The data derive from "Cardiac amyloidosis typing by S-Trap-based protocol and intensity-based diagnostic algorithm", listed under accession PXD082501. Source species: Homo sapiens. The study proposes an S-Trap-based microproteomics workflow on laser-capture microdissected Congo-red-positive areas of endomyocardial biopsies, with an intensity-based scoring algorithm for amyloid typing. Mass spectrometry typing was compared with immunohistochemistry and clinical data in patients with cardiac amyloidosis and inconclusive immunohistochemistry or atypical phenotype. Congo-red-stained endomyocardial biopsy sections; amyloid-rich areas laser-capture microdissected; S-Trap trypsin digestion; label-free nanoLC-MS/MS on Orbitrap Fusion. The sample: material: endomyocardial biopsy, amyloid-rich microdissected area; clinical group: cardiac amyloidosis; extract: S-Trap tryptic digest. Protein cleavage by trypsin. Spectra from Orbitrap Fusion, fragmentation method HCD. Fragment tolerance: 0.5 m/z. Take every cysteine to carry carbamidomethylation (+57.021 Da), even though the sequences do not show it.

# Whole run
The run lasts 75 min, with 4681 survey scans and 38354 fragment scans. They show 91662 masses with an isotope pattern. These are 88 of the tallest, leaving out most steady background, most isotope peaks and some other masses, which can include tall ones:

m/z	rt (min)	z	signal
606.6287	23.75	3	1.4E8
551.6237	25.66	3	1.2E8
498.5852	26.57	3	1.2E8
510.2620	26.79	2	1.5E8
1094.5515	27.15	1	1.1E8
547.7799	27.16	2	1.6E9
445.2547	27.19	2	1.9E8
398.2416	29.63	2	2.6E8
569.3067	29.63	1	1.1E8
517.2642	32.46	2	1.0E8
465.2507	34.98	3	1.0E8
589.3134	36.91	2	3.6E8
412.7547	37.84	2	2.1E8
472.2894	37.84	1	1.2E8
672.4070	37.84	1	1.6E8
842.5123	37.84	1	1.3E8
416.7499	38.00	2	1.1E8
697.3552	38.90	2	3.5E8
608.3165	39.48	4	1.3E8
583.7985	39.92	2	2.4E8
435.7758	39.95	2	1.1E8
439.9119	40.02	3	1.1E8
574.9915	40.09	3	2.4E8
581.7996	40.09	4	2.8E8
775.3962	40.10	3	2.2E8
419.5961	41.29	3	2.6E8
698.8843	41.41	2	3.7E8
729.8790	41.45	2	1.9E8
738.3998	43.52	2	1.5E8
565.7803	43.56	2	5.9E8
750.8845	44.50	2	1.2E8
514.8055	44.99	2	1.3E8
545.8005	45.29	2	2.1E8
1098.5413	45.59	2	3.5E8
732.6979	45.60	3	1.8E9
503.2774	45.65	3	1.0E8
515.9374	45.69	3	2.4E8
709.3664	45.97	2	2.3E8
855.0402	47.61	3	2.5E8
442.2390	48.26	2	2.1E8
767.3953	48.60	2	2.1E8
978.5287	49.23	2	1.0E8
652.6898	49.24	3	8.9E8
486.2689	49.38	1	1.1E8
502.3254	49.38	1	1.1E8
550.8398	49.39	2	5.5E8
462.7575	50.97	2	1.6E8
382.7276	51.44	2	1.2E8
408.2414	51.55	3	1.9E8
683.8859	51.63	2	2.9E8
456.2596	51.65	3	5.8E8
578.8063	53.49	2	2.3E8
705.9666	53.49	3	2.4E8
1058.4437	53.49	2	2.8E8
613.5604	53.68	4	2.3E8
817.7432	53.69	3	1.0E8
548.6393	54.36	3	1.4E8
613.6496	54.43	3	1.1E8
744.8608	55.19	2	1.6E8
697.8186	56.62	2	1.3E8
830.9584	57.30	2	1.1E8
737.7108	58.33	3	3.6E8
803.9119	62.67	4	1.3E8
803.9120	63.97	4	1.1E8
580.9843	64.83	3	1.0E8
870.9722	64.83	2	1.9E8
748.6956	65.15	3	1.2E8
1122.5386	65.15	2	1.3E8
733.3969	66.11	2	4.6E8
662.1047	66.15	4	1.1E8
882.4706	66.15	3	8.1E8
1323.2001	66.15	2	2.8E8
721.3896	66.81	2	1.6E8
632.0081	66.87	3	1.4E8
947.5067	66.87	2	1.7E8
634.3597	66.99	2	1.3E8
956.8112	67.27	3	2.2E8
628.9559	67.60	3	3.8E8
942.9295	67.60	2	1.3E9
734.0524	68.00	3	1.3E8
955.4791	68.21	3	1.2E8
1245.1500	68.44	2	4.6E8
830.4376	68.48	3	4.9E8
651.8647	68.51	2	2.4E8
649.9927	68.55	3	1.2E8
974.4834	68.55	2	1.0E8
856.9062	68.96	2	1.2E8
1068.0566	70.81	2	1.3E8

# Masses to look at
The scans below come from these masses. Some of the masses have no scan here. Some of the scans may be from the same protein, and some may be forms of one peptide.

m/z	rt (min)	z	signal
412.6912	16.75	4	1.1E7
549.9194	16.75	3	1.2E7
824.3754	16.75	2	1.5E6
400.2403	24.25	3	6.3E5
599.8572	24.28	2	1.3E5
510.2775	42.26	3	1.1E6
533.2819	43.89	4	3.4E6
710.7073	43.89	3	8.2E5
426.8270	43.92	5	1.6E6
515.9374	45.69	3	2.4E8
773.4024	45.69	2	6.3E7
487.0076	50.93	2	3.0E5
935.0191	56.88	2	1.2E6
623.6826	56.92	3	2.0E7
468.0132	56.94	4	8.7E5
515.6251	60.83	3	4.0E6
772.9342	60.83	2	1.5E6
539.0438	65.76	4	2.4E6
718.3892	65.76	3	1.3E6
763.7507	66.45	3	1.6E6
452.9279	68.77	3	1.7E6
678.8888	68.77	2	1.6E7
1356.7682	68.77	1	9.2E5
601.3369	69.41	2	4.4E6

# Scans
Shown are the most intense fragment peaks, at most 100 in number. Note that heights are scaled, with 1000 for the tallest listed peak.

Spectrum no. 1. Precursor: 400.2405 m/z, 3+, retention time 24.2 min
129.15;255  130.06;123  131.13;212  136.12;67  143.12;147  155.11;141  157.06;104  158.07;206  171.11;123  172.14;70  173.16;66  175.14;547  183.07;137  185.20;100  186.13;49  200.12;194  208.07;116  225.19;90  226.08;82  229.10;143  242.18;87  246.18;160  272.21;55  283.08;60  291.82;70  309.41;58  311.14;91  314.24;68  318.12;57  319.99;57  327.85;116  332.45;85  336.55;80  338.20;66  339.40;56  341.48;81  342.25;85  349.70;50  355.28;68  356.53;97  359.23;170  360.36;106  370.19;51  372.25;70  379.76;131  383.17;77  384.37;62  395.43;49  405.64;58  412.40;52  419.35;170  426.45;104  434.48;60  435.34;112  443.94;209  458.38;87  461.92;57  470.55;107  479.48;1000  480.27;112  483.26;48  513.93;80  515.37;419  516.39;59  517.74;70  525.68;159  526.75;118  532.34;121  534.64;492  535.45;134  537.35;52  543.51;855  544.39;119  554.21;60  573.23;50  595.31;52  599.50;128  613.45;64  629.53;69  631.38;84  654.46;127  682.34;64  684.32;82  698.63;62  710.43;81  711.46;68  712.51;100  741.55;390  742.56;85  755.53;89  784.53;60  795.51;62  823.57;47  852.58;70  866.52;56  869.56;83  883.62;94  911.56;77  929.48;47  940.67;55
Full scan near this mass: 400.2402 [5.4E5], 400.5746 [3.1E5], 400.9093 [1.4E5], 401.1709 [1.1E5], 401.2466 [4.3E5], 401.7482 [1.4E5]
First choice: IQAQSRGVLAR 99%
Source protein: Myosin-7 (MYH7, P12883)
Annotation: [(175.14, "y1"), (246.18, "y2"), (359.23, "y3"), (458.38, "y4"), (515.37, "y5"), (379.76, "y7^2+"), (443.94, "y8^2+"), (479.48, "y9^2+"), (543.51, "y10^2+"), (242.18, "b2"), (684.32, "b6"), (741.55, "b7"), (158.07, "y1-17"), (229.10, "y2-17"), (342.25, "y3-17"), (654.46, "y6-17"), (869.56, "y8-17"), (225.19, "b2-17"), (516.39, "y5 M+1"), (742.56, "b7 M+1")]

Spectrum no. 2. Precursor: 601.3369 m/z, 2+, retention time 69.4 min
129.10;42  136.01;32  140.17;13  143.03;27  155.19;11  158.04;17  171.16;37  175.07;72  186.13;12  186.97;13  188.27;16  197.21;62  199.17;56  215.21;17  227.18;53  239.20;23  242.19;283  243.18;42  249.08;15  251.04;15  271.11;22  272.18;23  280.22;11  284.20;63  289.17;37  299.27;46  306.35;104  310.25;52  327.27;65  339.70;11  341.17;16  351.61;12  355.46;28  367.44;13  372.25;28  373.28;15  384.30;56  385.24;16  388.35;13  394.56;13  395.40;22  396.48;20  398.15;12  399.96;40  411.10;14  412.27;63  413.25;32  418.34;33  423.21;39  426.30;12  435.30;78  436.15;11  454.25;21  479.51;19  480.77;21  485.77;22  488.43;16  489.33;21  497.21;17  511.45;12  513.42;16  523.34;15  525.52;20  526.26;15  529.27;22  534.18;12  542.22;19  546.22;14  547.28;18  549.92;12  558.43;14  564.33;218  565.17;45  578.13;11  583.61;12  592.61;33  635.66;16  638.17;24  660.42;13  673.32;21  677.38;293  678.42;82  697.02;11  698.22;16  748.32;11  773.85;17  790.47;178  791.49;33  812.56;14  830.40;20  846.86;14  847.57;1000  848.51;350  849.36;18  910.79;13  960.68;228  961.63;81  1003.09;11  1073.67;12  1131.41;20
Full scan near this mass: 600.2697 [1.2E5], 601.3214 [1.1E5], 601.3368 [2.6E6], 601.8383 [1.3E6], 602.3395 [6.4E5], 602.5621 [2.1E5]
First choice: AGLLGLLEEMR 99%
Source protein: Myosin-7 (MYH7, P12883) (or a close relative)
Annotation: [(175.07, "y1"), (306.35, "y2"), (435.30, "y3"), (564.33, "y4"), (677.38, "y5"), (790.47, "y6"), (847.57, "y7"), (960.68, "y8"), (480.77, "y8^2+"), (129.10, "b2"), (242.19, "b3"), (412.27, "b5"), (289.17, "y2-17"), (830.40, "y7-17"), (327.27, "a4"), (384.30, "a5"), (436.15, "y3 M+1"), (565.17, "y4 M+1"), (678.42, "y5 M+1"), (791.49, "y6 M+1"), (848.51, "y7 M+1"), (961.63, "y8 M+1")]

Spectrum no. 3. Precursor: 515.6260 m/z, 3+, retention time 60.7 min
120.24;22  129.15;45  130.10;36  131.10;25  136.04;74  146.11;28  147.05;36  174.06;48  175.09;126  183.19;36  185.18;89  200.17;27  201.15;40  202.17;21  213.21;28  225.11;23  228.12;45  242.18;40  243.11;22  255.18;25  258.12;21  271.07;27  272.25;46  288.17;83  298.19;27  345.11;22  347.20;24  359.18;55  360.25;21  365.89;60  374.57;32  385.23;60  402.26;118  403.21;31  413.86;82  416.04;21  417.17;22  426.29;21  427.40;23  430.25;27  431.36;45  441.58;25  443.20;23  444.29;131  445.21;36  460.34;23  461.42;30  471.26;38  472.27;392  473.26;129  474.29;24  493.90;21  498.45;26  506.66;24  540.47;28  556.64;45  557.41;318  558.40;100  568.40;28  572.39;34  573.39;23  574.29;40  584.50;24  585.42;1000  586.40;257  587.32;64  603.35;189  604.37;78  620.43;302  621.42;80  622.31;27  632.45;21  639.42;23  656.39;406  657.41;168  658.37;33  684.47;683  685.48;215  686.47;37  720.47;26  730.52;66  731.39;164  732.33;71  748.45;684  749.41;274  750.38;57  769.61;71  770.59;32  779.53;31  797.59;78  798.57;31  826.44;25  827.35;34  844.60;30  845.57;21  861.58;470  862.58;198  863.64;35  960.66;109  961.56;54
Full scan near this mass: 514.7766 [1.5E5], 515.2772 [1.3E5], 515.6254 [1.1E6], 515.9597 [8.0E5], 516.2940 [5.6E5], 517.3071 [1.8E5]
First choice: RDSLLVIQW(diox)NIR 90%
Source protein: Myosin-7 (MYH7, P12883)
Annotation: [(175.09, "y1"), (288.17, "y2"), (402.26, "y3"), (620.43, "y4"), (748.45, "y5"), (861.58, "y6"), (960.66, "y7"), (272.25, "b2"), (359.18, "b3"), (472.27, "b4"), (585.42, "b5"), (684.47, "b6"), (797.59, "b7"), (603.35, "y4-17"), (731.39, "y5-17"), (444.29, "a4"), (557.41, "a5"), (403.21, "y3 M+1"), (473.26, "b4 M+1"), (586.40, "b5 M+1"), (604.37, "y4-17 M+1"), (621.42, "y4 M+1"), (685.48, "b6 M+1"), (732.33, "y5-17 M+1"), (749.41, "y5 M+1"), (798.57, "b7 M+1"), (862.58, "y6 M+1"), (961.56, "y7 M+1")]

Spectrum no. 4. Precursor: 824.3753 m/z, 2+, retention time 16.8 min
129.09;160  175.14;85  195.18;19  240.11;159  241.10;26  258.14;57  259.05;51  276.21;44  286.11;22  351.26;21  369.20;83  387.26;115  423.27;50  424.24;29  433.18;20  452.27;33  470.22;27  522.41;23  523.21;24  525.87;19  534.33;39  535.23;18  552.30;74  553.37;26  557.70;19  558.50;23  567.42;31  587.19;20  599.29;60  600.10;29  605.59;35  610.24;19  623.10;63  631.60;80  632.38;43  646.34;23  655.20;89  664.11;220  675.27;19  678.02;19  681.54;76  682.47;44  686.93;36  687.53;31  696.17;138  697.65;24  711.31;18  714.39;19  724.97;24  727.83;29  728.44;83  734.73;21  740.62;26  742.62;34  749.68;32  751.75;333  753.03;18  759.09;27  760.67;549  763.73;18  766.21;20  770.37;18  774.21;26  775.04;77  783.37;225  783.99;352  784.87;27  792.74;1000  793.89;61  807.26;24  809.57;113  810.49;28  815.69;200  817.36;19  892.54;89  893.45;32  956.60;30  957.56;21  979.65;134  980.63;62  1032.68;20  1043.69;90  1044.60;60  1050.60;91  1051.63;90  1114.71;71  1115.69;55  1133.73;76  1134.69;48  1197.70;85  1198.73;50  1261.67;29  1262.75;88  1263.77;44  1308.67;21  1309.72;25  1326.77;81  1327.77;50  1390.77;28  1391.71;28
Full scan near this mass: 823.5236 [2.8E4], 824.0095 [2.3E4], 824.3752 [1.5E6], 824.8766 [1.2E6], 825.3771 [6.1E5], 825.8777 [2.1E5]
First choice: EKEM(ox)ASM(ox)KEEFTR 99%
Source protein: Myosin-7 (MYH7, P12883)
Annotation: [(175.14, "y1"), (276.21, "y2"), (423.27, "y3"), (552.30, "y4"), (681.54, "y5"), (809.57, "y6"), (956.60, "y7"), (1043.69, "y8"), (522.41, "y8^2+"), (1114.71, "y9"), (1261.67, "y10"), (1390.77, "y11"), (696.17, "y11^2+"), (387.26, "b3"), (240.11, "b2-18"), (369.20, "b3-18"), (587.19, "b5-18"), (1197.70, "a10"), (815.69, "p-18^2+"), (553.37, "y4 M+1"), (682.47, "y5 M+1"), (810.49, "y6 M+1"), (957.56, "y7 M+1"), (1044.60, "y8 M+1"), (1115.69, "y9 M+1"), (1391.71, "y11 M+1")]

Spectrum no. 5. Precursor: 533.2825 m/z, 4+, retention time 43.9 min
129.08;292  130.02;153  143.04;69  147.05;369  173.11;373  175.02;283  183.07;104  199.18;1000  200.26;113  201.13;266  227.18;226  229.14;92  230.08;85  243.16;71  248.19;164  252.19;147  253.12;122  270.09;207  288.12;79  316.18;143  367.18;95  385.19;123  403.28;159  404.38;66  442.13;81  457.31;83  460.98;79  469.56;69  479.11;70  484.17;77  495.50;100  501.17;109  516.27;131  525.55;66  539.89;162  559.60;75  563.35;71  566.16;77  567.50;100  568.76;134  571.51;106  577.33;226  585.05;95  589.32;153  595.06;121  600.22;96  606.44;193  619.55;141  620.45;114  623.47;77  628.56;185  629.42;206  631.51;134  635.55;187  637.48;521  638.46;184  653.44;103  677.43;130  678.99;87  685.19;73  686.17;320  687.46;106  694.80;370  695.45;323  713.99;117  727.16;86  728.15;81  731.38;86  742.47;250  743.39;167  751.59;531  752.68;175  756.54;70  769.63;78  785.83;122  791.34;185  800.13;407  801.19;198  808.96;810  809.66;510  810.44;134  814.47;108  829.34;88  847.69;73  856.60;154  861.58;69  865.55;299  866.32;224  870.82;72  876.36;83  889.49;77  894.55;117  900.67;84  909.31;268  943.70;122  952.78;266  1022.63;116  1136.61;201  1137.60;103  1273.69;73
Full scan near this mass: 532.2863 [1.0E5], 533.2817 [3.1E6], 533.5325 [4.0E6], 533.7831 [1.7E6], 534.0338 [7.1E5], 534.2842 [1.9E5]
First choice: LLSSLDIDHNQYK(me)FGHTK 90%
Source protein: Myosin-7 (MYH7, P12883) (or a close relative)
Annotation: [(147.05, "y1"), (248.19, "y2"), (385.19, "y3"), (442.13, "y4"), (589.32, "y5"), (731.38, "y6"), (894.55, "y7"), (1022.63, "y8"), (1136.61, "y9"), (568.76, "y9^2+"), (1273.69, "y10"), (637.48, "y10^2+"), (694.80, "y11^2+"), (751.59, "y12^2+"), (808.96, "y13^2+"), (865.55, "y14^2+"), (909.31, "y15^2+"), (952.78, "y16^2+"), (227.18, "b2"), (629.42, "b6"), (742.47, "b7"), (129.08, "y1-18"), (367.18, "y3-18"), (800.13, "y13-18^2+"), (199.18, "a2"), (1137.60, "y9 M+1")]

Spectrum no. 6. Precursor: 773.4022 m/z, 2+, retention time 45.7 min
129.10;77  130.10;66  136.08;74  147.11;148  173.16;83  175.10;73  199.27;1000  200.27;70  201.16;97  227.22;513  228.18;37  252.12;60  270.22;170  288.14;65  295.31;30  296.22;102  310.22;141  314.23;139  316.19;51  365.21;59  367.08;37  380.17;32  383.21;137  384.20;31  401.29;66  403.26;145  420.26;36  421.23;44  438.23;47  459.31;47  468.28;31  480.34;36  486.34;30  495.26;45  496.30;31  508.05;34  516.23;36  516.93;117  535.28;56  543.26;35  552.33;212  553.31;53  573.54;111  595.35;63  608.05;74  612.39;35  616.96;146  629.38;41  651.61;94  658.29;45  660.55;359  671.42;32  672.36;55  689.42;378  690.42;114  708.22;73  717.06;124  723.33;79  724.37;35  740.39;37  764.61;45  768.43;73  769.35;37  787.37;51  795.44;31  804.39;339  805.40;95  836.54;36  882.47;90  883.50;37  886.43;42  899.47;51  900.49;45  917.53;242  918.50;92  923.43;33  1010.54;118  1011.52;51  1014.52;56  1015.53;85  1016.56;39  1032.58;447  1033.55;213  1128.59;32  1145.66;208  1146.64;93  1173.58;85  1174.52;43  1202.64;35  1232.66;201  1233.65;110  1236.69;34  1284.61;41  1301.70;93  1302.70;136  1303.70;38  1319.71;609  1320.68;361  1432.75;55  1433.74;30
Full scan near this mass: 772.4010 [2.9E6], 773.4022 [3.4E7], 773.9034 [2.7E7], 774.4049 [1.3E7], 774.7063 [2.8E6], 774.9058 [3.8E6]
Relative to scan 5, the neutral mass is about 584.31 Da lighter. Shared peaks include that scan's b2, b6 and y1. Shifted by that mass, divided by the ion's charge: scan 5's y7 to 310.22 (y2 here), y8 to 438.23 (y3 here), y9 to 552.33 (y4 here), y10 to 689.42 (y5 here), y12^2+ to 459.31 (y7^2+ here).
First choice: LLSSLDIDHNQYK 99%
Source protein: Myosin-7 (MYH7, P12883) (or a close relative)
Annotation: [(147.11, "y1"), (310.22, "y2"), (438.23, "y3"), (552.33, "y4"), (689.42, "y5"), (804.39, "y6"), (917.53, "y7"), (459.31, "y7^2+"), (1032.58, "y8"), (516.93, "y8^2+"), (1145.66, "y9"), (573.54, "y9^2+"), (1232.66, "y10"), (616.96, "y10^2+"), (1319.71, "y11"), (660.55, "y11^2+"), (1432.75, "y12"), (717.06, "y12^2+"), (227.22, "b2"), (314.23, "b3"), (401.29, "b4"), (629.38, "b6"), (1236.69, "b11"), (129.10, "y1-18"), (420.26, "y3-18"), (421.23, "y3-17"), (535.28, "y4-17"), (671.42, "y5-18"), (672.36, "y5-17"), (787.37, "y6-17"), (899.47, "y7-18"), (1014.52, "y8-18"), (1015.53, "y8-17"), (1128.59, "y9-17"), (1301.70, "y11-18"), (1302.70, "y11-17"), (651.61, "y11-18^2+"), (296.22, "b3-18"), (383.21, "b4-18"), (199.27, "a2"), (486.34, "a5"), (136.08, "imm. Y"), (384.20, "b4-18 M+1"), (553.31, "y4 M+1"), (690.42, "y5 M+1"), (805.40, "y6 M+1"), (918.50, "y7 M+1"), (1016.56, "y8-17 M+1"), (1033.55, "y8 M+1"), (1146.64, "y9 M+1"), (1233.65, "y10 M+1"), (1303.70, "y11-17 M+1"), (1320.68, "y11 M+1"), (1433.74, "y12 M+1")]

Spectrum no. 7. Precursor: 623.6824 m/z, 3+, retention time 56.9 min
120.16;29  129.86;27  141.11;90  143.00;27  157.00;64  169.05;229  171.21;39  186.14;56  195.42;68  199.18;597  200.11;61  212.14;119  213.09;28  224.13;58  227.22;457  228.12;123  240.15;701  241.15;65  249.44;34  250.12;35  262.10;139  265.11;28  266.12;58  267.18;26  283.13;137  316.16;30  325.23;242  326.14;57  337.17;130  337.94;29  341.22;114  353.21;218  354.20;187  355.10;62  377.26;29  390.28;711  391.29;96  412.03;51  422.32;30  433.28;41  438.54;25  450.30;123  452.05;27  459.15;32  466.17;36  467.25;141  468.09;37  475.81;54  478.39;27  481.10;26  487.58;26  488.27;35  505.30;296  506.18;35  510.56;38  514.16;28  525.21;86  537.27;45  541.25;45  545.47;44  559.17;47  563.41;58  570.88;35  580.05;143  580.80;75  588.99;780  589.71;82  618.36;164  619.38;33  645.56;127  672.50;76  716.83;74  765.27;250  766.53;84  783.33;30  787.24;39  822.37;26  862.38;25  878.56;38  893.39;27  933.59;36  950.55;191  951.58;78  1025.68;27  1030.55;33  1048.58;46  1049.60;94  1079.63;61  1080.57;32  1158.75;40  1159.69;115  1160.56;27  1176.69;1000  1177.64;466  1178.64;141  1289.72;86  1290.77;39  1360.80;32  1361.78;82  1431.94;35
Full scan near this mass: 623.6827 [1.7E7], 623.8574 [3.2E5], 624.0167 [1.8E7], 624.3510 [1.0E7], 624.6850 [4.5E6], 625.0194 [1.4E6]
First choice: ILNPAAIPEGQFIDSRK 99%
Source protein: Myosin-7 (MYH7, P12883)
Annotation: [(390.28, "y3"), (505.30, "y4"), (618.36, "y5"), (950.55, "y8"), (475.81, "y8^2+"), (1079.63, "y9"), (1176.69, "y10"), (588.99, "y10^2+"), (1289.72, "y11"), (645.56, "y11^2+"), (1360.80, "y12"), (878.56, "y16^2+"), (227.22, "b2"), (341.22, "b3"), (488.27, "y4-17"), (563.41, "b6-17"), (199.18, "a2"), (467.25, "y8-17^2+ or y8-18^2+"), (580.05, "y10-18^2+ or y16-18^3+"), (765.27, "y14^2+ or y6"), (120.16, "imm. F"), (391.29, "y3 M+1"), (506.18, "y4 M+1"), (619.38, "y5 M+1"), (951.58, "y8 M+1"), (1080.57, "y9 M+1"), (1177.64, "y10 M+1"), (1290.77, "y11 M+1")]

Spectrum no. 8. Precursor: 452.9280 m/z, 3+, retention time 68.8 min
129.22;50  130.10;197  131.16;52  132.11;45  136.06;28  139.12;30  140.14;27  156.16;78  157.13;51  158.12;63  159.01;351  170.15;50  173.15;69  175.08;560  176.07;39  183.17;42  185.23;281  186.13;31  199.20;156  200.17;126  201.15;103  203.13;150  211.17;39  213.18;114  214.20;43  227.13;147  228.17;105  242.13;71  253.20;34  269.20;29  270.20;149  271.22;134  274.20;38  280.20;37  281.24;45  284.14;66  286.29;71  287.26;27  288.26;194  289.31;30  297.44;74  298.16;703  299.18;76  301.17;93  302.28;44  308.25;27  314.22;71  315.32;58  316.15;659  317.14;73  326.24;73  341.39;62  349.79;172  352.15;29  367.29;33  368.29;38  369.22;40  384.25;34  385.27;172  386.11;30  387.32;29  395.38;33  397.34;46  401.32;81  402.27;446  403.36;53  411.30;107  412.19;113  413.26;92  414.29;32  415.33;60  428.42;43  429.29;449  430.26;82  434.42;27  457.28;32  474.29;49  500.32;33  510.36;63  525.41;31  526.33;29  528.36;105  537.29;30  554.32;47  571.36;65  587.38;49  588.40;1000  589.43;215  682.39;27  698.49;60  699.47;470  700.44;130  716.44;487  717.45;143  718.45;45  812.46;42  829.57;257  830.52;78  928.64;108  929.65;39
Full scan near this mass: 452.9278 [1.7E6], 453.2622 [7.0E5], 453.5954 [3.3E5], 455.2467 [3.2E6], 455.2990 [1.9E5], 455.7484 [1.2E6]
First choice: DSLLVIQWNIR 99%
Source protein: Myosin-7 (MYH7, P12883)
Annotation: [(288.26, "y2"), (402.27, "y3"), (588.40, "y4"), (716.44, "y5"), (829.57, "y6"), (415.33, "y6^2+"), (928.64, "y7"), (203.13, "b2"), (316.15, "b3"), (429.29, "b4"), (528.36, "b5"), (270.20, "y2-18"), (384.25, "y3-18"), (571.36, "y4-17"), (298.16, "b3-18"), (411.30, "b4-18"), (401.32, "a4"), (175.08, "y1 or a2"), (385.27, "b7^2+ or y3-17"), (159.01, "imm. W"), (403.36, "y3 M+1"), (430.26, "b4 M+1"), (589.43, "y4 M+1"), (717.45, "y5 M+1"), (830.52, "y6 M+1"), (929.65, "y7 M+1")]

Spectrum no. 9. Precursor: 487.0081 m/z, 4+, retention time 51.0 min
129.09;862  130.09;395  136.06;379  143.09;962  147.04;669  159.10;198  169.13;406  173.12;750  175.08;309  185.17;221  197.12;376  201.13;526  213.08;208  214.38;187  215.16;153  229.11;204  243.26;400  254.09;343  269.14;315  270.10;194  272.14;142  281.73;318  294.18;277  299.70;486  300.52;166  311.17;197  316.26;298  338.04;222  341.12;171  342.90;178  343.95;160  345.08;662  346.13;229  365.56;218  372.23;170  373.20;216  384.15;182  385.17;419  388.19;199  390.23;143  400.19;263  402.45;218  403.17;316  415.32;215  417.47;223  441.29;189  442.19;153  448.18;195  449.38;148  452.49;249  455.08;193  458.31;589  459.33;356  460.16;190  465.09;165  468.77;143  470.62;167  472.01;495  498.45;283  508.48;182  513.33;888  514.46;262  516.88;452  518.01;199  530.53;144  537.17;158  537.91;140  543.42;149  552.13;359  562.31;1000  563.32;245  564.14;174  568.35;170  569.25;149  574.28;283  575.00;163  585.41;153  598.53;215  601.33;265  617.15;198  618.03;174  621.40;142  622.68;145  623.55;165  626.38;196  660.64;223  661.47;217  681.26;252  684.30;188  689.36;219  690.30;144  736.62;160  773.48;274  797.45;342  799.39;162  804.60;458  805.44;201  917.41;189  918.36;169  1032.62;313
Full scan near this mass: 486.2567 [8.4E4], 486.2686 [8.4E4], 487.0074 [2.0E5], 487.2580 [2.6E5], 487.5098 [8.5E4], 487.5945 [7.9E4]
First choice: no reliable match

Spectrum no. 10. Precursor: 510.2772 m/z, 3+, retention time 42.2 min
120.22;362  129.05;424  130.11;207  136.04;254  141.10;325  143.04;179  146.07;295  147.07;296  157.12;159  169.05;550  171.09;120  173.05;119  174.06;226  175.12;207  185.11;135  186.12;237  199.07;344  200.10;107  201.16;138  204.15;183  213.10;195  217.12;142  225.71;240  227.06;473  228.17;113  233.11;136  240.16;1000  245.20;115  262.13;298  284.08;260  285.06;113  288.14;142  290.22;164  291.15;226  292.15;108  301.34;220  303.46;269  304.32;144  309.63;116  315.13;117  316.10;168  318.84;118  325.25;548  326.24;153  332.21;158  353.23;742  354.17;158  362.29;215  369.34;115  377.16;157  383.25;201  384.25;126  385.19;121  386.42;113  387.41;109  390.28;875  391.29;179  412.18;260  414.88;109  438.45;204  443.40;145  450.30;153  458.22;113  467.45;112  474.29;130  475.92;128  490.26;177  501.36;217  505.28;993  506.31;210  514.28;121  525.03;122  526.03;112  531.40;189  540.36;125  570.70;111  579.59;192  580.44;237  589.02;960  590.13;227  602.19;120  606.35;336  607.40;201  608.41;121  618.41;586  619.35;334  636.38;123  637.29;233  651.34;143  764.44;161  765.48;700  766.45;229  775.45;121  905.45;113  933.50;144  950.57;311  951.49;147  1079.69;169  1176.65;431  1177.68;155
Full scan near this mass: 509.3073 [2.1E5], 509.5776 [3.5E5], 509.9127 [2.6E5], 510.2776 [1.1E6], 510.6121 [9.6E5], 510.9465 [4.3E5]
Relative to scan 7, this peptide measures about 340.22 Da lighter. Shared peaks include that scan's y3, y4, y5, y8, y8^2+, y10 and y10^2+.
First choice: PAAIPEGQFIDSRK 99%
Source protein: Myosin-7 (MYH7, P12883)
Annotation: [(147.07, "y1"), (390.28, "y3"), (505.28, "y4"), (618.41, "y5"), (765.48, "y6"), (950.57, "y8"), (475.92, "y8^2+"), (540.36, "y9^2+"), (1176.65, "y10"), (589.02, "y10^2+"), (169.05, "b2"), (240.16, "b3"), (353.23, "b4"), (450.30, "b5"), (636.38, "b7"), (318.84, "b7^2+"), (764.44, "b8"), (129.05, "y1-18"), (141.10, "a2"), (325.25, "a4"), (120.22, "imm. F"), (354.17, "b4 M+1"), (391.29, "y3 M+1"), (506.31, "y4 M+1"), (766.45, "y6 M+1"), (951.49, "y8 M+1"), (1177.68, "y10 M+1")]

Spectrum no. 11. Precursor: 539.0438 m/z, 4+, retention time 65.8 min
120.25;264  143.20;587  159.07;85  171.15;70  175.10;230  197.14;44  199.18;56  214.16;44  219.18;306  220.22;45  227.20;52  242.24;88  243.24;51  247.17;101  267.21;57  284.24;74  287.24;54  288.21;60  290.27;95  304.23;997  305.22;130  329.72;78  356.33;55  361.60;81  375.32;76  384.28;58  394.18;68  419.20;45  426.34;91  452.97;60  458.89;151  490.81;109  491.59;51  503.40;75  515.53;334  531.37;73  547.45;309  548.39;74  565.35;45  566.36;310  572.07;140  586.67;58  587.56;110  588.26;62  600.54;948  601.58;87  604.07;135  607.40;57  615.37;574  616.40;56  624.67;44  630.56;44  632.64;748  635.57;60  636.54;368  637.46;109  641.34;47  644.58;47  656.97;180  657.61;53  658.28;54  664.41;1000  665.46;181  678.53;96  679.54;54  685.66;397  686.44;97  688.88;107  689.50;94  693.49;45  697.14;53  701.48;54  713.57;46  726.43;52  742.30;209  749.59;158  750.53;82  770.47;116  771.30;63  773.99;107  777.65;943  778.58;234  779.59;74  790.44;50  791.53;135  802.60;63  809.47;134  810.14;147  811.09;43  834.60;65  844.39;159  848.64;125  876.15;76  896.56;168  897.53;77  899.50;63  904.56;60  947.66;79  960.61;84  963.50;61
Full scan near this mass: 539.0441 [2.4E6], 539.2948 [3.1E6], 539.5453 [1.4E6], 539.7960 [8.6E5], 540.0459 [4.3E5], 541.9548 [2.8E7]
First choice: VFFK(me)AGLLGLLEEM(ox)RDER 90%
Source protein: Myosin-7 (MYH7, P12883) (or a close relative)
Annotation: [(175.10, "y1"), (304.23, "y2"), (419.20, "y3"), (426.34, "y6^2+"), (490.81, "y7^2+"), (547.45, "y8^2+"), (604.07, "y9^2+"), (632.64, "y10^2+"), (688.88, "y11^2+"), (773.99, "y13^2+"), (809.47, "y14^2+"), (636.54, "y16^3+"), (685.66, "y17^3+"), (247.17, "b2"), (394.18, "b3"), (607.40, "b5"), (664.41, "b6"), (777.65, "b7"), (947.66, "b9"), (219.18, "a2"), (587.56, "b11^2+ or y15^3+"), (120.25, "imm. F"), (665.46, "b6 M+1"), (778.58, "b7 M+1")]

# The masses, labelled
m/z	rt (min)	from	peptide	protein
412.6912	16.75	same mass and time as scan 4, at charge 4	EKEM(ox)ASM(ox)KEEFTR	MYH7
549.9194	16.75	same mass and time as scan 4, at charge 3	EKEM(ox)ASM(ox)KEEFTR	MYH7
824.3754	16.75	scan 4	EKEM(ox)ASM(ox)KEEFTR	MYH7
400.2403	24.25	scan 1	IQAQSRGVLAR	MYH7
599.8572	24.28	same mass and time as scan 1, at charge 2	IQAQSRGVLAR	MYH7
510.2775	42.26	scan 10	PAAIPEGQFIDSRK	MYH7
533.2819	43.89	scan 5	LLSSLDIDHNQYK(me)FGHTK	MYH7 (or a close relative)
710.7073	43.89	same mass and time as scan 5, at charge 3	LLSSLDIDHNQYK(me)FGHTK	MYH7 (or a close relative)
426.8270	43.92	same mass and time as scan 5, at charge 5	LLSSLDIDHNQYK(me)FGHTK	MYH7 (or a close relative)
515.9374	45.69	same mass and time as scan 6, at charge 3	LLSSLDIDHNQYK	MYH7 (or a close relative)
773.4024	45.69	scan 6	LLSSLDIDHNQYK	MYH7 (or a close relative)
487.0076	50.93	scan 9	unlabelled	-
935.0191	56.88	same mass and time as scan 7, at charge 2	ILNPAAIPEGQFIDSRK	MYH7
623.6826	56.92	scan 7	ILNPAAIPEGQFIDSRK	MYH7
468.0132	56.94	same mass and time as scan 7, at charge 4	ILNPAAIPEGQFIDSRK	MYH7
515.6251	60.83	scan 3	RDSLLVIQW(diox)NIR	MYH7
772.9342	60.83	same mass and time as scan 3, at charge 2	RDSLLVIQW(diox)NIR	MYH7
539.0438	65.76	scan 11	VFFK(me)AGLLGLLEEM(ox)RDER	MYH7 (or a close relative)
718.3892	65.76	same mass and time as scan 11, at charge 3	VFFK(me)AGLLGLLEEM(ox)RDER	MYH7 (or a close relative)
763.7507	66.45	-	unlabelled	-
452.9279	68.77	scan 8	DSLLVIQWNIR	MYH7
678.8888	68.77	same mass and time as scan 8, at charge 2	DSLLVIQWNIR	MYH7
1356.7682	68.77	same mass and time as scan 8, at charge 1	DSLLVIQWNIR	MYH7
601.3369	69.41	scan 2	AGLLGLLEEMR	MYH7 (or a close relative)

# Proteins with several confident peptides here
- Scans 1, 2, 3, 4, 5, 6, 7, 8, 10 and 11: 10 peptides of Myosin-7 (MYH7, P12883). These scans cover residues 724-740, 745-780, 788-798, 808-819 and 846-858 of its 1935 residues. 4 of the peptides could also come from a close relative.